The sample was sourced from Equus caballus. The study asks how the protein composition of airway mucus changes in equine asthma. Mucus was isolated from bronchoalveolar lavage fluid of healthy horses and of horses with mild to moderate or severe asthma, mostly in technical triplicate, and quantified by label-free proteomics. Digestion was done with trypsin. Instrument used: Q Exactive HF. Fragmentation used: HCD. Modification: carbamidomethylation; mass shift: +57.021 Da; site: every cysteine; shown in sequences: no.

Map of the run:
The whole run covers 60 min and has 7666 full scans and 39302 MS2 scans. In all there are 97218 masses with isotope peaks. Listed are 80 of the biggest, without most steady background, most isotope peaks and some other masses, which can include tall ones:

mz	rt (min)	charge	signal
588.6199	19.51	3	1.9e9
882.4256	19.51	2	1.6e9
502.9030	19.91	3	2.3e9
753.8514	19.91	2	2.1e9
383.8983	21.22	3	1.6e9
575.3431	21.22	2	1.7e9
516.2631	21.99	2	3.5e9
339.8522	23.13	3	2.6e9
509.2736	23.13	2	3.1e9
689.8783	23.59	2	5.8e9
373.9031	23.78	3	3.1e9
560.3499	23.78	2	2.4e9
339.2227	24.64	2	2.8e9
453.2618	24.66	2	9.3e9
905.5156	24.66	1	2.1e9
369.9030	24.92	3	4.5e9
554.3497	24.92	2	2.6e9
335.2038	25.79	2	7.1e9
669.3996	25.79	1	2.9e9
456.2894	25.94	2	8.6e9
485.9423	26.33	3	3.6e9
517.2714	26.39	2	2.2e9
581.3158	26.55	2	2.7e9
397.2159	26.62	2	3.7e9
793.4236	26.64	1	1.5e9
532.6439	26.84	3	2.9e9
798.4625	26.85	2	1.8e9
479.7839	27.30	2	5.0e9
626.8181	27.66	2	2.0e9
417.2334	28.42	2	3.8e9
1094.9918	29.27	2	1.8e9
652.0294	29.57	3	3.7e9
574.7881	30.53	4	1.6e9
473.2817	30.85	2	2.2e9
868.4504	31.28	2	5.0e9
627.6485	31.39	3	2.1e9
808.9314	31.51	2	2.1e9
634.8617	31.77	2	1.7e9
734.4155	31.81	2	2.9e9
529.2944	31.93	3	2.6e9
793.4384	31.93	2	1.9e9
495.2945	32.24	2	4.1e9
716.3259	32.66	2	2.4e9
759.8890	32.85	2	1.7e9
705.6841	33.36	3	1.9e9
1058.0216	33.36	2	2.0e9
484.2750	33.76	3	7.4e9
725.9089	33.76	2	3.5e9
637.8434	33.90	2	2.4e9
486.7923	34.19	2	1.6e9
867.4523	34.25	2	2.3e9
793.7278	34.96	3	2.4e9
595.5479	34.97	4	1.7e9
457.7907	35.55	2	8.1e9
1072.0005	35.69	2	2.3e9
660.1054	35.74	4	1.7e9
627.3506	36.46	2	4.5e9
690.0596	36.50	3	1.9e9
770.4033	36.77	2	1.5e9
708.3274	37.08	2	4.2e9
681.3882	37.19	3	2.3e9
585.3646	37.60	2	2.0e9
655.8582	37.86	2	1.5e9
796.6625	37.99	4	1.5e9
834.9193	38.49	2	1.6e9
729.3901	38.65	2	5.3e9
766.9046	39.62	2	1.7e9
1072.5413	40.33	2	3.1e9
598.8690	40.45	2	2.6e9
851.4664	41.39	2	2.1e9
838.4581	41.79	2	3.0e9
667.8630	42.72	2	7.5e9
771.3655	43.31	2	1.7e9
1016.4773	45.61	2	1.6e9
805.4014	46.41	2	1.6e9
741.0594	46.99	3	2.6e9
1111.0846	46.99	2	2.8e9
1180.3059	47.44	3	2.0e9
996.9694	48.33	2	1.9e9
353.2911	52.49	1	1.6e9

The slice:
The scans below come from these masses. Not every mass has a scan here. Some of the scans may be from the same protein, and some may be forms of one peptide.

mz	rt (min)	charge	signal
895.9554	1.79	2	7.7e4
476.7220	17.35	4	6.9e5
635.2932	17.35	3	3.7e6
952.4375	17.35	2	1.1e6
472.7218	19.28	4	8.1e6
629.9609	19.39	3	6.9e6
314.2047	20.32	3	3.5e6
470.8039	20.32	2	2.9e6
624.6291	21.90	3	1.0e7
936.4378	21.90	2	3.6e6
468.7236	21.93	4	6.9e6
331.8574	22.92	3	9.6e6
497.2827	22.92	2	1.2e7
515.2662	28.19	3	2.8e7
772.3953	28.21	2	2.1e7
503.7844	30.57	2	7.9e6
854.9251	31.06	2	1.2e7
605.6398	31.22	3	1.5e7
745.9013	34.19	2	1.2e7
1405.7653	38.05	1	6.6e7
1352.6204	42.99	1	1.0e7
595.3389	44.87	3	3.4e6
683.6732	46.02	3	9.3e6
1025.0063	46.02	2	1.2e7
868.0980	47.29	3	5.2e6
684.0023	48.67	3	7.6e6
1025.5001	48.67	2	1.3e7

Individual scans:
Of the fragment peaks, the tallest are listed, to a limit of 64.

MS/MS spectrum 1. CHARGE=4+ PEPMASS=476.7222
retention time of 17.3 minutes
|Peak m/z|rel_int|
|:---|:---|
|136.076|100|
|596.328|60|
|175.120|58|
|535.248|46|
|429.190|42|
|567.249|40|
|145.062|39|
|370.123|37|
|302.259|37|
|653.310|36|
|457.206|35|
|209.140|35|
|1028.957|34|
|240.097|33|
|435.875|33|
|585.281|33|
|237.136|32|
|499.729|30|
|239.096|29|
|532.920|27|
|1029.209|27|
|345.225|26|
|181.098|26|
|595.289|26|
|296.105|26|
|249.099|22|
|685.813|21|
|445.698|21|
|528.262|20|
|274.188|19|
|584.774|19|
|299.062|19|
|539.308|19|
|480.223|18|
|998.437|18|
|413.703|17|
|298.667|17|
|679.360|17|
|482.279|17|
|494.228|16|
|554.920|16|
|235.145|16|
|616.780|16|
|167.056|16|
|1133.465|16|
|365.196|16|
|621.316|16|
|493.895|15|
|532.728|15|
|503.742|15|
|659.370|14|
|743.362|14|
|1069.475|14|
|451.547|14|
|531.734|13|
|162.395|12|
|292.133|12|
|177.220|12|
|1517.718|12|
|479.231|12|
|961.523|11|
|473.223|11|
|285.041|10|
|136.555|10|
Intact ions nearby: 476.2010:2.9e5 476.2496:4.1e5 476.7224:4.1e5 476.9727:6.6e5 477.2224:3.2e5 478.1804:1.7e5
Fragment matches: 175.12 (y1 +R); 274.19 (y2 +V); 345.23 (y3 +A); 482.28 (y4 +H); 539.31 (y5 +G); 596.33 (y6 +G); 298.67 (y6++); 743.36 (y7 +M[Oxidation]); 445.70 (y8++ +M[Oxidation]); 531.73 (y10++ +GD); 1133.47 (y11 +A); 567.25 (y11++); 616.78 (y12++ +V); 457.21 (y13+++ +H); 145.06 (b2 +SG); 535.25 (b5 +VYQ); 679.36 (y7-CH4SO); 413.70 (y8-CH4SO++); 499.73 (y10-CH4SO++); 365.20 (QHV internal); 429.19 (YQH internal); 136.08 (immonium Y)
Top hit: SGVYQHVAGDM[Oxidation]M[Oxidation]GGHAVR
Conf.: 0.99
Protein: Cathepsin B (CTSB, A0A3Q2LB56)

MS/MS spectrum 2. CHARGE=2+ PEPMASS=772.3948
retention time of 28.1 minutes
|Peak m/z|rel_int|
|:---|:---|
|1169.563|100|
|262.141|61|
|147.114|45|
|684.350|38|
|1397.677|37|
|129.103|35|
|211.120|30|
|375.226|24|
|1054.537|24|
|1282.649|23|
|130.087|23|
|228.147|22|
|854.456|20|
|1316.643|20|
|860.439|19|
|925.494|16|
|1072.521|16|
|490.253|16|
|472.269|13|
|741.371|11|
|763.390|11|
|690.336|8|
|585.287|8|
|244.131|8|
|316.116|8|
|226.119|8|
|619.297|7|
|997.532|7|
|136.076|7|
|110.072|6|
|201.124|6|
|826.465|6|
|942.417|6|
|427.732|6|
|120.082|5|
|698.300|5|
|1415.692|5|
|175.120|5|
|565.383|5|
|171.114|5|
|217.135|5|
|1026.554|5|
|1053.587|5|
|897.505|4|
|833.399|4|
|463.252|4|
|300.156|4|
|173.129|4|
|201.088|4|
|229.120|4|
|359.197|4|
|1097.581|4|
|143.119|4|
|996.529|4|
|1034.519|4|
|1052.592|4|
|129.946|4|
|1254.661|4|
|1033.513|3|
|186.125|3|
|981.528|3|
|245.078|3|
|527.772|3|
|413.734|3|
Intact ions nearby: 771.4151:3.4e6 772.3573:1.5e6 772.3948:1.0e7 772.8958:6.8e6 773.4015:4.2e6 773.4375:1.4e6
Fragment matches: 147.11 (y1 +K); 262.14 (y2 +D); 375.23 (y3 +I); 490.25 (y4 +D); 619.30 (y5 +E); 690.34 (y6 +A); 860.44 (y8 +GL); 1072.52 (y10 +PD); 1316.64 (y12 +PF); 228.15 (b2 +AR); 472.27 (b4 +PF); 684.35 (b6 +PD); 741.37 (b7 +G); 854.46 (b8 +L); 427.73 (b8++); 925.49 (b9 +A); 463.25 (b9++); 1054.54 (b10 +E); 527.77 (b10++); 1169.56 (b11 +D); 585.29 (b11++); 1282.65 (b12 +I); 1397.68 (b13 +D); 129.10 (y1-H2O); 130.09 (y1-NH3); 244.13 (y2-H2O); 211.12 (b2-NH3); 826.47 (a8); 897.51 (a9); 1254.66 (a12); 763.39 (parent-H2O++); 143.12 (GL-CO internal); 171.11 (GL internal); 201.09 (AE internal); 201.12 (DI-CO internal); 229.12 (DI internal); 245.08 (ED internal); 316.12 (AED internal); 120.08 (immonium F)
Top hit: ARPFPDGLAEDIDK
Conf.: 0.99
Protein: Elongation factor 2 (EEF2, F6UUS3)

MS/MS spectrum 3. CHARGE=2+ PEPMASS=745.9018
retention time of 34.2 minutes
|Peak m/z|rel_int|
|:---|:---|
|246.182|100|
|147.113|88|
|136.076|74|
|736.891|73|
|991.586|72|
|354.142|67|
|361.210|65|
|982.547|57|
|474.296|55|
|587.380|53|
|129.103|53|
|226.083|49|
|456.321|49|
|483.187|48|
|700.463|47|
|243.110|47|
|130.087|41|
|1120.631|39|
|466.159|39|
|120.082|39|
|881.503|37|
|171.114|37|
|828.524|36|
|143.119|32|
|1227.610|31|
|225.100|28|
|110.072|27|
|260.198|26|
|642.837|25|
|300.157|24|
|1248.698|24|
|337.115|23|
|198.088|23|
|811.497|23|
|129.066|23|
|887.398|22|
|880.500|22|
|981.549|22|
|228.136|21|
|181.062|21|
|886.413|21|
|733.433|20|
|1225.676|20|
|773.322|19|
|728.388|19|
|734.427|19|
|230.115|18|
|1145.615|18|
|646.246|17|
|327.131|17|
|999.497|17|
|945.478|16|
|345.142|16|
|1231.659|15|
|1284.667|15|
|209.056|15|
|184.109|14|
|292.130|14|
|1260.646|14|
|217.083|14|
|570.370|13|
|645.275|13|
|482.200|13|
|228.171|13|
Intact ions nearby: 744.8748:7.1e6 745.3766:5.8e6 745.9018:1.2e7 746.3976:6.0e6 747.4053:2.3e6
Fragment matches: 147.11 (y1 +K); 246.18 (y2 +V); 361.21 (y3 +D); 474.30 (y4 +L); 587.38 (y5 +L); 700.46 (y6 +L); 828.52 (y7 +Q); 991.59 (y8 +Y); 1120.63 (y9 +E); 1248.70 (y10 +Q); 243.11 (b2 +QN); 129.10 (y1-H2O); 130.09 (y1-NH3); 228.17 (y2-H2O); 811.50 (y7-NH3); 1231.66 (y10-NH3); 225.10 (b2-H2O); 226.08 (b2-NH3); 354.14 (b3-NH3); 482.20 (b4-H2O); 483.19 (b4-NH3); 646.25 (b5-NH3); 773.32 (b6-H2O); 886.41 (b7-H2O); 887.40 (b7-NH3); 999.50 (b8-H2O); 1227.61 (b10-H2O); 736.89 (parent-H2O++); 292.13 (YQ internal); 136.08 (immonium Y)
Top hit: QNQEYQLLLDVK
Conf.: 0.99
Protein: Keratin, type I cytoskeletal 19 (A0A3Q2L5E0) (or a close relative)

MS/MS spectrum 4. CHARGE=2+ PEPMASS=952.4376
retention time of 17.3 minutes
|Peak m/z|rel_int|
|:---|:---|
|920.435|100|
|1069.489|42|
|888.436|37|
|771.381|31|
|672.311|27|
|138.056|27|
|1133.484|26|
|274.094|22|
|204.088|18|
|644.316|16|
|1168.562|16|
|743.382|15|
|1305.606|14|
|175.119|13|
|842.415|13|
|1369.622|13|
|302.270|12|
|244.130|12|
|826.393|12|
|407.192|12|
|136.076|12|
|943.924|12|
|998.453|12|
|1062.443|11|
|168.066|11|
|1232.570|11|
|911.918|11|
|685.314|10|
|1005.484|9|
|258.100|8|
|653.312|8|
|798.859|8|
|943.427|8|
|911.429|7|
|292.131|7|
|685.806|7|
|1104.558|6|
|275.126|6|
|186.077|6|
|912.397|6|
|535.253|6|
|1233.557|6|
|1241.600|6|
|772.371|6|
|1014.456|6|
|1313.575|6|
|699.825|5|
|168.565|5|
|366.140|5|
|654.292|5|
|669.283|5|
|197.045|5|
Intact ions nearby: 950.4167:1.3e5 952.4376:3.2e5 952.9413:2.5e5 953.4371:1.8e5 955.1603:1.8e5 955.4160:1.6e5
Same neutral mass as scan 1, in a different charge state and at about the same time. Recurring here: scan 1's b5, y1 and y11.
Fragment matches: 175.12 (y1 +R); 1062.44 (y10); 1133.48 (y11 +A); 1369.62 (y13 +HV); 685.31 (y13++); 244.13 (b3 +SGV); 407.19 (b4 +Y); 535.25 (b5 +Q); 672.31 (b6 +H); 771.38 (b7 +V); 842.42 (b8 +A); 1014.46 (b10 +GD); 998.45 (y10-CH4SO); 1069.49 (y11-CH4SO); 1168.56 (y12-CH4SO); 1305.61 (y13-CH4SO); 653.31 (y13-CH4SO++); 654.29 (b6-H2O); 644.32 (a6); 743.38 (a7); 920.44 (parent-CH4SO++); 943.43 (parent-H2O++); 943.92 (parent-NH3++); 136.08 (immonium Y)
Top hit: SGVYQHVAGDM[Oxidation]M[Oxidation]GGHAVR
Conf.: 0.90
Protein: Cathepsin B (CTSB, A0A3Q2LB56)

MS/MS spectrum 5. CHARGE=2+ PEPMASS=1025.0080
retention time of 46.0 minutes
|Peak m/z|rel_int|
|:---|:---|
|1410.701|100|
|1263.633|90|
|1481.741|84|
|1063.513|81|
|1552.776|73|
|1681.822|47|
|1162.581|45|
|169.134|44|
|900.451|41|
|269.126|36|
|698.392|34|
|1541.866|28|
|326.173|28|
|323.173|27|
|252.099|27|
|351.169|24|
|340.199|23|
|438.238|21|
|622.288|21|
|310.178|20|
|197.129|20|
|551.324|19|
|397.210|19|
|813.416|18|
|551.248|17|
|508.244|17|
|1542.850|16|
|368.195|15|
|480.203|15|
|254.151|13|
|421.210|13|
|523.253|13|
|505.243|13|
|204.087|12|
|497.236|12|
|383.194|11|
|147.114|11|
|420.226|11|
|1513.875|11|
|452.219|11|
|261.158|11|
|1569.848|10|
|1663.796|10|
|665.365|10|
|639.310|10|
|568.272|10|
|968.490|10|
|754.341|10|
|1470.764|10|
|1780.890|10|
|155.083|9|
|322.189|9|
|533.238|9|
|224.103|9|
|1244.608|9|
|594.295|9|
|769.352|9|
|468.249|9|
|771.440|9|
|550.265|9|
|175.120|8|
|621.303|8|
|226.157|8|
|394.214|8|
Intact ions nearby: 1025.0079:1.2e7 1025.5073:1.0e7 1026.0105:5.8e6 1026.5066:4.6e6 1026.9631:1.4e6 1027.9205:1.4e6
Fragment matches: 147.11 (y1 +K); 310.18 (y2 +Y); 438.24 (y3 +Q); 551.32 (y4 +L); 698.39 (y5 +F); 813.42 (y6 +D); 900.45 (y7 +S); 1063.51 (y8 +Y); 1162.58 (y9 +V); 1263.63 (y10 +T); 1410.70 (y11 +F); 1481.74 (y12 +A); 1552.78 (y13 +A); 1681.82 (y14 +E); 1780.89 (y15 +V); 269.13 (b3 +NGP); 368.20 (b4 +V); 497.24 (b5 +E); 568.27 (b6 +A); 639.31 (b7 +A); 420.23 (y3-H2O); 421.21 (y3-NH3); 1663.80 (y14-H2O); 252.10 (b3-NH3); 351.17 (b4-NH3); 550.27 (b6-H2O); 551.25 (b6-NH3); 621.30 (b7-H2O); 622.29 (b7-NH3); 769.35 (b8-NH3); 968.49 (b10-H2O); 340.20 (a4); 155.08 (GP internal); 169.13 (PV-CO internal); 197.13 (PV internal); 254.15 (GPV internal); 326.17 (PVE internal); 383.19 (GPVE internal); 397.21 (PVEA internal); 468.25 (PVEAA internal)
Top hit: NGPVEAAFTVYSDFLQYK
Conf.: 0.99
Protein: Cathepsin B (CTSB, A0A3Q2LB56)

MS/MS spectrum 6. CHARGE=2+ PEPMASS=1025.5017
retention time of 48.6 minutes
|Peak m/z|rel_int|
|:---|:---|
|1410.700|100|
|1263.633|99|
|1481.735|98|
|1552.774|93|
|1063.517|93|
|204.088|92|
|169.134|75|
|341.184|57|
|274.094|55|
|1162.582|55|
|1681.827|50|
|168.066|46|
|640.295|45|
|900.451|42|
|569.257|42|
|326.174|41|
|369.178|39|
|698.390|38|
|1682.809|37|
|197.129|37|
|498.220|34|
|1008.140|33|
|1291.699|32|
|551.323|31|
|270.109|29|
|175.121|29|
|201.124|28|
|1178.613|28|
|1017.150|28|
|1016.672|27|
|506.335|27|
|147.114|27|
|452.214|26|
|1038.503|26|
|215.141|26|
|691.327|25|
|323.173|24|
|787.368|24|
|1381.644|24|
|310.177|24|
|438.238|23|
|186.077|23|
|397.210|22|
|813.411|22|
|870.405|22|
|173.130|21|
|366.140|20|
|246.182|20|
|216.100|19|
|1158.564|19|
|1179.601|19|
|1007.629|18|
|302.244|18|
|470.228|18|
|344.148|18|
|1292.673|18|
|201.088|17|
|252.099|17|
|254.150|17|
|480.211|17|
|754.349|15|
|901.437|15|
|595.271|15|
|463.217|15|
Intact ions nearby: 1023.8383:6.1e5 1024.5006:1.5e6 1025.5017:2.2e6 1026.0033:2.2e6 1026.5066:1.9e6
Compared with scan 5, the neutral mass is about 0.99 Da heavier. The peaks in common include that scan's y7, y8, y9, y10, y11, y12, y13 and y14. Shifted by that mass: scan 5's b3 to 270.11, b4 to 369.18, b5 to 498.22, b6 to 569.26, b7 to 640.30.
Fragment matches: 147.11 (y1 +K); 310.18 (y2 +Y); 438.24 (y3 +Q); 551.32 (y4 +L); 698.39 (y5 +F); 813.41 (y6 +D); 900.45 (y7 +S); 1063.52 (y8 +Y); 1162.58 (y9 +V); 1263.63 (y10 +T); 1410.70 (y11 +F); 1481.74 (y12 +A); 1552.77 (y13 +A); 1681.83 (y14 +E); 270.11 (b3 +N[Deamidated]GP); 369.18 (b4 +V); 498.22 (b5 +E); 569.26 (b6 +A); 640.30 (b7 +A); 787.37 (b8 +F); 252.10 (b3-H2O); 480.21 (b5-H2O); 870.41 (b9-H2O); 341.18 (a4); 470.23 (a5); 169.13 (PV-CO internal); 173.13 (TV-CO internal); 197.13 (PV internal); 201.09 (EA internal); 201.12 (TV internal); 254.15 (GPV internal); 326.17 (PVE internal); 397.21 (PVEA internal); 463.22 (SDFL internal)
Top hit: N[Deamidated]GPVEAAFTVYSDFLQYK
Conf.: 0.98
Protein: Cathepsin B (CTSB, A0A3Q2LB56)

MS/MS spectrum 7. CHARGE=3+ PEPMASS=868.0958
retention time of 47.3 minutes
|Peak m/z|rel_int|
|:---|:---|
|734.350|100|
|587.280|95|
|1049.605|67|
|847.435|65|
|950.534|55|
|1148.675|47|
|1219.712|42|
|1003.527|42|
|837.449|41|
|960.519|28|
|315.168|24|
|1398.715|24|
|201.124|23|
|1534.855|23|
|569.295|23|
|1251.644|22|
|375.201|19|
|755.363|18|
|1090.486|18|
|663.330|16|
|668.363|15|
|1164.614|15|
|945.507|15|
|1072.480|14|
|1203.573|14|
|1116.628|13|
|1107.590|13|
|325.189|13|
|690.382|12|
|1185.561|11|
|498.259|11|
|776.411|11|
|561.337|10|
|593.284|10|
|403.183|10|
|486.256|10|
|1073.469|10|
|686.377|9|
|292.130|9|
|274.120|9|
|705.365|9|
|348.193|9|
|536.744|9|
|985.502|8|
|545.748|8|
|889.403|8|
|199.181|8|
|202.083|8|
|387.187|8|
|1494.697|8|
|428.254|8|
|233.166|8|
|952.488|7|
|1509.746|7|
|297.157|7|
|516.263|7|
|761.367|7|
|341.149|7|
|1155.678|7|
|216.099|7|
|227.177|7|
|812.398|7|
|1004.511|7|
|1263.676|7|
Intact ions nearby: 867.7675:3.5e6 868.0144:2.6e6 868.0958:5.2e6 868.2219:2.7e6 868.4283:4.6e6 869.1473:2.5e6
Fragment matches: 375.20 (y3 +REA); 587.28 (y5 +PD); 734.35 (y6 +F); 847.44 (y7 +L); 960.52 (y8 +L); 1107.59 (y9 +F); 1164.61 (y10 +G); 1251.64 (y11 +S); 1398.72 (y12 +F); 202.08 (b2 +NS); 315.17 (b3 +L); 428.25 (b4 +L); 1090.49 (b11); 1203.57 (b12 +I); 1494.70 (b15 +FSG); 297.16 (b3-H2O); 1072.48 (b11-H2O); 1073.47 (b11-NH3); 1185.56 (b12-H2O); 199.18 (LL-CO internal); 201.12 (SL internal); 227.18 (LL internal); 274.12 (FSG-H2O internal); 292.13 (FSG internal); 348.19 (SIF internal); 516.26 (FPDR internal)
Top hit: NSLLGM[Oxidation]EGANSIFSGFLLFPDREA picked at isotope +1
Conf.: 0.99
Protein: Adiponectin A (C1QB, F7BUV8)

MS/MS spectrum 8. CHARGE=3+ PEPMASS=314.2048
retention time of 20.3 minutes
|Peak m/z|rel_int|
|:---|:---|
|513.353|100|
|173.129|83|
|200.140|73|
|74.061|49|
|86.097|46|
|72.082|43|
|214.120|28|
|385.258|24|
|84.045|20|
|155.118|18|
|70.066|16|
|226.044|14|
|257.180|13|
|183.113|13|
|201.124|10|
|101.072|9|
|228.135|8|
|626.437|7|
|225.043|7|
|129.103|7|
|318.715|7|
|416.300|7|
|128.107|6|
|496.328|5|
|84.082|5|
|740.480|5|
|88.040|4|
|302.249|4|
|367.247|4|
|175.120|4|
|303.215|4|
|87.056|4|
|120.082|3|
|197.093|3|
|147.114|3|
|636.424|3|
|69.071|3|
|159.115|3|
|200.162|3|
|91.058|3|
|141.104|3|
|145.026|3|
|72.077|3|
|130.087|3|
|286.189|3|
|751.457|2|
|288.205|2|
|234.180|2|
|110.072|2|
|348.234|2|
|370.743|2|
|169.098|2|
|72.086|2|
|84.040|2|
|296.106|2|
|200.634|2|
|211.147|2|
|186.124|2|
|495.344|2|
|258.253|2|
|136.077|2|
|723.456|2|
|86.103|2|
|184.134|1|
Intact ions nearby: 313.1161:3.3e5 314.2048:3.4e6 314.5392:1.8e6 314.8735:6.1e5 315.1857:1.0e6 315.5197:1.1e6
Fragment matches: 147.11 (y1 +K); 74.06 (y1++); 303.22 (y2 +R); 416.30 (y3 +L); 513.35 (y4 +P); 257.18 (y4++); 626.44 (y5 +I); 740.48 (y6 +N); 370.74 (y6++); 201.12 (b2 +TV); 129.10 (y1-H2O); 130.09 (y1-NH3); 286.19 (y2-NH3); 200.14 (y3-NH3++); 495.34 (y4-H2O); 496.33 (y4-NH3); 723.46 (y6-NH3); 183.11 (b2-H2O); 173.13 (a2); 186.12 (VN-CO internal); 211.15 (IP internal); 214.12 (VN internal); 228.14 (NI internal); 367.25 (PLR internal); 70.07 (immonium P); 72.08 (immonium V); 84.08 (immonium K-NH3); 86.10 (immonium L/I); 87.06 (immonium N)
Top hit: TVNIPLRK
Conf.: 0.99
Protein: Adiponectin A (C1QB, F7BUV8)

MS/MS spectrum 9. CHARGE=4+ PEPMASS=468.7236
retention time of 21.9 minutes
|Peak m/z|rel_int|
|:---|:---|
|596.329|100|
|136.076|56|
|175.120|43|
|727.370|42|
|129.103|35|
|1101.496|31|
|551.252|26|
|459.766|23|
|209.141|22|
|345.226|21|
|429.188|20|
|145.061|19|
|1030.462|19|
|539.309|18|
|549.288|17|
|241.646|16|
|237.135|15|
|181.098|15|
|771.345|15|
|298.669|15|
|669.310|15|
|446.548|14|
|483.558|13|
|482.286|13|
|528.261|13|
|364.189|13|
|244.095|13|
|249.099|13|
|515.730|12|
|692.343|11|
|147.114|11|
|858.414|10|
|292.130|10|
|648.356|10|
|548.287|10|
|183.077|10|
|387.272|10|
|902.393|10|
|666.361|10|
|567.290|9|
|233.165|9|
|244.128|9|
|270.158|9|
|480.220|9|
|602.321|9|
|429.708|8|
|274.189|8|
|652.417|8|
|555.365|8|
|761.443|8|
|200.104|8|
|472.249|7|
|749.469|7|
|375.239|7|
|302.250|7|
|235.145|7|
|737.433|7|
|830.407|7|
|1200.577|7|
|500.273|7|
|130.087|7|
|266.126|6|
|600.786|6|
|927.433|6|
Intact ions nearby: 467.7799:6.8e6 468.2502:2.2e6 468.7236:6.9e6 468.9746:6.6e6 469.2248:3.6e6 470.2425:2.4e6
Relative to scan 1, the neutral mass is about 31.99 Da lighter. Shared peaks include scan 1's b2, y1, y2, y3, y4, y5, y6 and y6++. Moved by the same mass, divided by the ion's charge: scan 1's y8++ to 429.71, y10++ to 515.73, y11++ to 551.25, y12++ to 600.79, y13+++ to 446.55.
Fragment matches: 175.12 (y1 +R); 274.19 (y2 +V); 345.23 (y3 +A); 482.29 (y4 +H); 241.65 (y4++); 539.31 (y5 +G); 270.16 (y5++); 596.33 (y6 +G); 298.67 (y6++); 727.37 (y7 +M); 364.19 (y7++); 858.41 (y8 +M); 429.71 (y8++); 1030.46 (y10 +GD); 515.73 (y10++); 1101.50 (y11 +A); 551.25 (y11++); 1200.58 (y12 +V); 600.79 (y12++); 669.31 (y13++ +H); 446.55 (y13+++); 145.06 (b2 +SG); 244.13 (b3 +V); 209.14 (HV-CO internal); 237.14 (HV internal); 244.10 (AGD internal); 266.13 (QH internal); 292.13 (YQ internal); 429.19 (YQH internal); 528.26 (VYQH internal); 136.08 (immonium Y)
Top hit: SGVYQHVAGDMMGGHAVR
Conf.: 0.99
Protein: Cathepsin B (CTSB, A0A3Q2LB56)

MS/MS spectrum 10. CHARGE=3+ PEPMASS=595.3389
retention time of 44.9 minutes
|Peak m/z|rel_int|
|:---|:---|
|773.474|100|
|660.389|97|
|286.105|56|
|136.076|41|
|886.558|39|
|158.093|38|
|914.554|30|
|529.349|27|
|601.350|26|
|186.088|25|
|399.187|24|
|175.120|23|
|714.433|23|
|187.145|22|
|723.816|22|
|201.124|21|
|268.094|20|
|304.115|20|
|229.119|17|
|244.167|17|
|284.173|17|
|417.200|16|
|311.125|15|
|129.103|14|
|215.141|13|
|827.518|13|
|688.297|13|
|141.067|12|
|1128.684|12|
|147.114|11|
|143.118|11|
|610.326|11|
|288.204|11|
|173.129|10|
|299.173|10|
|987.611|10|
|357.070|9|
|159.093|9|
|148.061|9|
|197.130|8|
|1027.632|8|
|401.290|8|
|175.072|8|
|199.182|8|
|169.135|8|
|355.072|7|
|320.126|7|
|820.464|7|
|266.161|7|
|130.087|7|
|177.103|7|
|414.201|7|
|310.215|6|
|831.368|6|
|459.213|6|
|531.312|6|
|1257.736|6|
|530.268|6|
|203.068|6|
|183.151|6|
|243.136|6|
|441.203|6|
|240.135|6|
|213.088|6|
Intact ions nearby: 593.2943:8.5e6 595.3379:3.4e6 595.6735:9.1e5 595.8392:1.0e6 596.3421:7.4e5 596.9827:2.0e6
Fragment matches: 147.11 (y1 +K); 284.17 (y2 +H); 601.35 (y5 +GFI); 714.43 (y6 +L); 827.52 (y7 +I); 914.55 (y8 +S); 1027.63 (y9 +L); 1128.68 (y10 +T); 1257.74 (y11 +E); 186.09 (b2 +NA); 299.17 (b3 +L); 414.20 (b4 +D); 129.10 (y1-H2O); 130.09 (y1-NH3); 266.16 (y2-H2O); 158.09 (a2); 459.21 (DIET internal)
Top hit: NALDIETLSILGFIHK
Conf.: 0.99
Protein: Interferon induced protein with tetratricopeptide repeats 1 (LOC100630879, A0A5F5PQI8)

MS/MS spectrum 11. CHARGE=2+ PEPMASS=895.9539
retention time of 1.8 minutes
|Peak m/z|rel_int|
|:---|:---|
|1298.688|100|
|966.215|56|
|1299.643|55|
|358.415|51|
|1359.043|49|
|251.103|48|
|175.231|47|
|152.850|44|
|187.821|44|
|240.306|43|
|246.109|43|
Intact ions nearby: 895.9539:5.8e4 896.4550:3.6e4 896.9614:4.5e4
Fragment matches: 1298.69 (y13); 1299.64 (b13)
Top hit: FGAGGTFRAPSIHGGSGGR picked at isotope +2
Conf.: 0.40
Protein: Keratin, type I cytoskeletal 19 (A0A3Q2L5E0) (or a close relative), if the peptide is right

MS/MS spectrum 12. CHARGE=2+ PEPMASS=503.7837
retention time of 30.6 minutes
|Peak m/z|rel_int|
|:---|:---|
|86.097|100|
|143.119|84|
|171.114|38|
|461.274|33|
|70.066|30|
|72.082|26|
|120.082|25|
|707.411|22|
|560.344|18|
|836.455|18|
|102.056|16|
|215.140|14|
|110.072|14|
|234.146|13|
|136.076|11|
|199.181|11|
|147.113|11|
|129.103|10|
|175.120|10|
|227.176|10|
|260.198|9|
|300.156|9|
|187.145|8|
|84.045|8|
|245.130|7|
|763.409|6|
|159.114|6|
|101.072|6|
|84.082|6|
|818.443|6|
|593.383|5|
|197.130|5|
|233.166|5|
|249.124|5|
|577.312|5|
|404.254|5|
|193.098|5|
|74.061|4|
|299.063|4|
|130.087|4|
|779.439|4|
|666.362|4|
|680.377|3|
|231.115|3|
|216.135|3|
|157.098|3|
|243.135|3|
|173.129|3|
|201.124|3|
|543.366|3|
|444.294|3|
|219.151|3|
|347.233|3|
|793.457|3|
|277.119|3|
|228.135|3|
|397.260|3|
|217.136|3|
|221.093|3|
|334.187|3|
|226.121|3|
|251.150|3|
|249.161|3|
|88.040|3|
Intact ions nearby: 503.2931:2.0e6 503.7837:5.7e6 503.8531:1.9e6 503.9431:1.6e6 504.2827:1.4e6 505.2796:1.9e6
Fragment matches: nothing assigned
Top hit: no reliable match

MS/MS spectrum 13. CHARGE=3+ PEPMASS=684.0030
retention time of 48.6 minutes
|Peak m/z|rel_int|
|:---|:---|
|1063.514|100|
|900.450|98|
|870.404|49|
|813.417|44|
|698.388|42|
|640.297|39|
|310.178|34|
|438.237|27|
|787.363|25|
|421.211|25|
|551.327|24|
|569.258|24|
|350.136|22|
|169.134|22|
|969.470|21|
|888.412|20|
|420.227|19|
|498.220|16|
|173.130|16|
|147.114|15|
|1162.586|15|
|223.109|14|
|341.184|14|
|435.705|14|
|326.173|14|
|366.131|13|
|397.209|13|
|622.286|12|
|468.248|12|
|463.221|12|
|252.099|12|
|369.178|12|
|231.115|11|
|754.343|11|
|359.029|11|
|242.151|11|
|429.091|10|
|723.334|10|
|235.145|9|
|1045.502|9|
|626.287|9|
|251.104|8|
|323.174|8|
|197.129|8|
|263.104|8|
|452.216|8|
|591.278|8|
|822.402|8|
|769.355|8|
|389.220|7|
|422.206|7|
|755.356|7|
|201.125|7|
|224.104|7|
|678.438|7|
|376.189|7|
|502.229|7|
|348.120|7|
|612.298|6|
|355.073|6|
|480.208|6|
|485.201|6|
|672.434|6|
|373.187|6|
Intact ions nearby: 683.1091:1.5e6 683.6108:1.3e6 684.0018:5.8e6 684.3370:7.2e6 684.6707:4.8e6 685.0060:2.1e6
The same neutral mass as scan 6, in a different charge state and at about the same time. The peaks in common include scan 6's y1, y2, y3, y5, y6, y7, y8 and y9.
Fragment matches: 147.11 (y1 +K); 310.18 (y2 +Y); 438.24 (y3 +Q); 698.39 (y5 +FL); 813.42 (y6 +D); 900.45 (y7 +S); 1063.51 (y8 +Y); 1162.59 (y9 +V); 369.18 (b4); 498.22 (b5 +E); 569.26 (b6 +A); 640.30 (b7 +A); 787.36 (b8 +F); 888.41 (b9 +T); 420.23 (y3-H2O); 421.21 (y3-NH3); 341.18 (y5-NH3++); 1045.50 (y8-H2O); 252.10 (b3-H2O); 480.21 (b5-H2O); 622.29 (b7-H2O); 769.36 (b8-H2O); 870.40 (b9-H2O); 969.47 (b10-H2O); 612.30 (a7); 169.13 (PV-CO internal); 173.13 (TV-CO internal); 197.13 (PV internal); 201.13 (TV internal); 223.11 (YS-CO internal); 242.15 (LQ internal); 251.10 (YS internal); 263.10 (DF internal); 326.17 (PVE internal); 348.12 (YSD-H2O internal); 350.14 (SDF internal); 366.13 (YSD internal); 376.19 (DFL internal); 389.22 (FLQ internal); 397.21 (PVEA internal); 463.22 (SDFL internal); 468.25 (PVEAA internal)
Top hit: N[Deamidated]GPVEAAFTVYSDFLQYK
Conf.: 0.99
Protein: Cathepsin B (CTSB, A0A3Q2LB56)

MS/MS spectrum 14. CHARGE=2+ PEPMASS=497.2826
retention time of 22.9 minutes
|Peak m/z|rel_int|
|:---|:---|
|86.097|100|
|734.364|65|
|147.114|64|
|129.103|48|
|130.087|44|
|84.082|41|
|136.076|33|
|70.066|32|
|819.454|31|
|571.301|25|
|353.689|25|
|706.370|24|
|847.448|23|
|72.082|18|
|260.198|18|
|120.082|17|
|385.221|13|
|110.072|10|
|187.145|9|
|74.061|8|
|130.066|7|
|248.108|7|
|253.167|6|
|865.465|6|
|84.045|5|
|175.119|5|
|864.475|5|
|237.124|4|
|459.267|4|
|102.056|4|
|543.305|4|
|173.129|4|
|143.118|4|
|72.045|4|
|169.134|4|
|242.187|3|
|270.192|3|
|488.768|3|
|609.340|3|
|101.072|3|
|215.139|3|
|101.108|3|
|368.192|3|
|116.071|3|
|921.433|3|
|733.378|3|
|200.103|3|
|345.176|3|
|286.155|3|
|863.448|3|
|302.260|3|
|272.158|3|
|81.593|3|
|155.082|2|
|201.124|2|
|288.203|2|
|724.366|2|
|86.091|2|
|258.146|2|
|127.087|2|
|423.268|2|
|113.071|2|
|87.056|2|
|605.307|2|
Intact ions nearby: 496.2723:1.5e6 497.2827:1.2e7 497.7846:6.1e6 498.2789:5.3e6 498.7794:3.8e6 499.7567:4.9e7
Fragment matches: 147.11 (y1 +K); 260.20 (y2 +L); 423.27 (y3 +Y); 609.34 (y4 +W); 724.37 (y5 +D); 270.19 (b2 +IR); 385.22 (b3 +D); 571.30 (b4 +W); 286.16 (b4++); 734.36 (b5 +Y); 847.45 (b6 +L); 129.10 (y1-H2O); 130.09 (y1-NH3); 242.19 (y2-H2O); 863.45 (y6-NH3); 253.17 (b2-NH3); 368.19 (b3-NH3); 543.31 (a4); 706.37 (a5); 819.45 (a6); 488.77 (parent-NH3++); 84.08 (immonium K-NH3); 86.10 (immonium L/I); 101.11 (immonium K); 136.08 (immonium Y)
Top hit: IRDWYLK
Conf.: 0.99
Protein: Keratin, type I cytoskeletal 19 (A0A3Q2L5E0) (or a close relative)

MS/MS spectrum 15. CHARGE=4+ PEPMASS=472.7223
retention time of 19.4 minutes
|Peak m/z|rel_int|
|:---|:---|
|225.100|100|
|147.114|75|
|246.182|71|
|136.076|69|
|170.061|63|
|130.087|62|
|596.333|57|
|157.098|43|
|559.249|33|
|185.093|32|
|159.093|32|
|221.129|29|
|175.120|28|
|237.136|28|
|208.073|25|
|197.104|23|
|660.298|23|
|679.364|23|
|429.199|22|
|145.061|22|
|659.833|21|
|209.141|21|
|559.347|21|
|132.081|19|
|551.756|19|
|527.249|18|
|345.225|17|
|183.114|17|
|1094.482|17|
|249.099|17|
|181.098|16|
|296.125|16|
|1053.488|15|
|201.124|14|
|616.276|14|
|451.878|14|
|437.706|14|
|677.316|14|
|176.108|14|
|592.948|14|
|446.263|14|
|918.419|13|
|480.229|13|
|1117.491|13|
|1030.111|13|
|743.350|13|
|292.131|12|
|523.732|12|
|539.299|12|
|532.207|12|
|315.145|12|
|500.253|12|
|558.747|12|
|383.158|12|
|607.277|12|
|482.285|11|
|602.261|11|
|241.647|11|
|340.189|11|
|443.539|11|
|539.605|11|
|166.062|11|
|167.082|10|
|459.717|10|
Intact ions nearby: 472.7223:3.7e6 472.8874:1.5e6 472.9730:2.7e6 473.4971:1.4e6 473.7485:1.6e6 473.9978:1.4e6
Relative to scan 1, the neutral mass is about 16.00 Da lighter. Shared peaks include scan 1's b2, y1, y3, y4 and y6. Moved by the same mass, divided by the ion's charge: scan 1's y8++ to 437.71, y10++ to 523.73, y11++ to 559.25, y13+++ to 451.88.
Fragment matches: 175.12 (y1 +R); 345.23 (y3 +AV); 482.29 (y4 +H); 241.65 (y4++); 596.33 (y6 +GG); 437.71 (y8++ +MM[Oxidation]); 523.73 (y10++ +GD); 1117.49 (y11 +A); 559.25 (y11++); 677.32 (y13++ +HV); 451.88 (y13+++); 145.06 (b2 +SG); 679.36 (y7-CH4SO); 1053.49 (y11-CH4SO); 527.25 (y11-CH4SO++); 136.08 (immonium Y)
Top hit: SGVYQHVAGDMM[Oxidation]GGHAVR
Conf.: 0.60
Close rivals: SGVYQHVAGDM[Oxidation]MGGHAVR - 0.40
Localization is not certain.
Protein: Cathepsin B (CTSB, A0A3Q2LB56)

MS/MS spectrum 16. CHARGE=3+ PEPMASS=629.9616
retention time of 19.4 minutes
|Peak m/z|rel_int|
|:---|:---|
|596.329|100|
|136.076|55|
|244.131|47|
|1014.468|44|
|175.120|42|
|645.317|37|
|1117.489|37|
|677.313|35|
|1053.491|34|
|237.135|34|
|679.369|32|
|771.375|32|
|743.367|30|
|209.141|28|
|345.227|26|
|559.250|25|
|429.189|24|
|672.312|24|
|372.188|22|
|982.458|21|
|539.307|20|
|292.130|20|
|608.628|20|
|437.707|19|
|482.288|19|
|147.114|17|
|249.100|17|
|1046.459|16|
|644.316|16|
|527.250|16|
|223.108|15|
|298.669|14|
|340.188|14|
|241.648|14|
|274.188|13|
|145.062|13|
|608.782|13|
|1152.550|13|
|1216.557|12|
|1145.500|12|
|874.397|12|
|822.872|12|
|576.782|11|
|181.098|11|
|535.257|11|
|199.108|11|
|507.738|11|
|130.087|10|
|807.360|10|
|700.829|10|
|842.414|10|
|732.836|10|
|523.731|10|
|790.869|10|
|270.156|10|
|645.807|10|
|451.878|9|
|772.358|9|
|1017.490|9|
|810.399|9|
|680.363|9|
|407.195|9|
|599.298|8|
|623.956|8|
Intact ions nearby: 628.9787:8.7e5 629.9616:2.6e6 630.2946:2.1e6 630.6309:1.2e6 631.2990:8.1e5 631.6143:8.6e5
Relative to scan 1, this peptide measures about 16.00 Da lighter. Recurring here: that scan's y1, y2, y3, y4, y5, y6, y6++ and y7. Moved by the same mass, divided by the ion's charge: that scan's y8++ to 437.71, y10++ to 523.73, y11 to 1117.49, y11++ to 559.25, y12++ to 608.78.
Fragment matches: 175.12 (y1 +R); 274.19 (y2 +V); 345.23 (y3 +A); 482.29 (y4 +H); 241.65 (y4++); 539.31 (y5 +G); 270.16 (y5++); 596.33 (y6 +G); 298.67 (y6++); 743.37 (y7 +M[Oxidation]); 372.19 (y7++); 874.40 (y8 +M); 437.71 (y8++); 1046.46 (y10 +GD); 523.73 (y10++); 1117.49 (y11 +A); 559.25 (y11++); 1216.56 (y12 +V); 608.78 (y12++); 677.31 (y13++ +H); 822.87 (y15++ +YQ); 145.06 (b2 +SG); 244.13 (b3 +V); 407.20 (b4 +Y); 535.26 (b5 +Q); 672.31 (b6 +H); 771.38 (b7 +V); 842.41 (b8 +A); 1014.47 (b10 +GD); 507.74 (b10++); 1145.50 (b11 +M); 679.37 (y7-CH4SO); 340.19 (y7-CH4SO++); 429.19 (y8-NH3++); 982.46 (y10-CH4SO); 1053.49 (y11-CH4SO); 527.25 (y11-CH4SO++); 576.78 (y12-CH4SO++); 645.32 (y13-CH4SO++); 732.84 (y14-NH3++); 644.32 (a6); 608.63 (parent-CH4SO+++); 623.96 (parent-H2O+++); 209.14 (HV-CO internal); 237.14 (HV internal); 292.13 (YQ internal); 136.08 (immonium Y)
Top hit: SGVYQHVAGDMM[Oxidation]GGHAVR
Conf.: 0.98
Protein: Cathepsin B (CTSB, A0A3Q2LB56)

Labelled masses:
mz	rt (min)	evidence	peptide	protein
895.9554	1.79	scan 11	FGAGGTFRAPSIHGGSGGR picked at isotope +2 (only a guess)	Keratin, type I cytoskeletal 19 (A0A3Q2L5E0) (or a close relative), if the peptide is right
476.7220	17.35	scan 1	SGVYQHVAGDM[Oxidation]M[Oxidation]GGHAVR	CTSB
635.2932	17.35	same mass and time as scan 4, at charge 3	SGVYQHVAGDM[Oxidation]M[Oxidation]GGHAVR	CTSB
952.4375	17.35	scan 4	SGVYQHVAGDM[Oxidation]M[Oxidation]GGHAVR	CTSB
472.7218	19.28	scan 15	SGVYQHVAGDMM[Oxidation]GGHAVR (site uncertain)	CTSB
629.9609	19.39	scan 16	SGVYQHVAGDMM[Oxidation]GGHAVR	CTSB
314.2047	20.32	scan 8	TVNIPLRK	C1QB
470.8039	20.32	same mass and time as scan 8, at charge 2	TVNIPLRK	C1QB
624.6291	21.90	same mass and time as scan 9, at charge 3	SGVYQHVAGDMMGGHAVR	CTSB
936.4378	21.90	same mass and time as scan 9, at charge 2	SGVYQHVAGDMMGGHAVR	CTSB
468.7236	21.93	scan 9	SGVYQHVAGDMMGGHAVR	CTSB
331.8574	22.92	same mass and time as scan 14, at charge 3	IRDWYLK	Keratin, type I cytoskeletal 19 (A0A3Q2L5E0) (or a close relative)
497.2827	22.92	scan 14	IRDWYLK	Keratin, type I cytoskeletal 19 (A0A3Q2L5E0) (or a close relative)
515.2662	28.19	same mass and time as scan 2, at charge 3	ARPFPDGLAEDIDK	EEF2
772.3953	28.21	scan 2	ARPFPDGLAEDIDK	EEF2
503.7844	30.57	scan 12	no label	-
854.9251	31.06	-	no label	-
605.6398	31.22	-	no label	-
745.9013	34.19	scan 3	QNQEYQLLLDVK	Keratin, type I cytoskeletal 19 (A0A3Q2L5E0) (or a close relative)
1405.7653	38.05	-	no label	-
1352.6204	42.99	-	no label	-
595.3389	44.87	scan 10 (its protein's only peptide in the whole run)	NALDIETLSILGFIHK	Interferon induced protein with tetratricopeptide repeats 1 (A0A5F5PQI8) (rests on one peptide)
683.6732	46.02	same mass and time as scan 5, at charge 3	NGPVEAAFTVYSDFLQYK	CTSB
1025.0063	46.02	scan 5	NGPVEAAFTVYSDFLQYK	CTSB
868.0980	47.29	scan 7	NSLLGM[Oxidation]EGANSIFSGFLLFPDREA picked at isotope +1	C1QB
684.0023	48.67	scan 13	N[Deamidated]GPVEAAFTVYSDFLQYK	CTSB
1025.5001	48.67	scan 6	N[Deamidated]GPVEAAFTVYSDFLQYK	CTSB

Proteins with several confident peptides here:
- Scans 1, 4, 5, 6, 9, 13, 15 and 16: 2 peptides of Cathepsin B (CTSB, A0A3Q2LB56). These scans cover residues 291-326 of its 384 residues.
- Scans 3 and 14: 2 peptides of Keratin, type I cytoskeletal 19 (A0A3Q2L5E0). These scans cover residues 112-118 and 359-370 of its 400 residues. Scan 11 may belong here too.
- Scans 7 and 8: 2 peptides of Adiponectin A (C1QB, F7BUV8). These scans cover residues 128-135 and 229-252 of its 252 residues.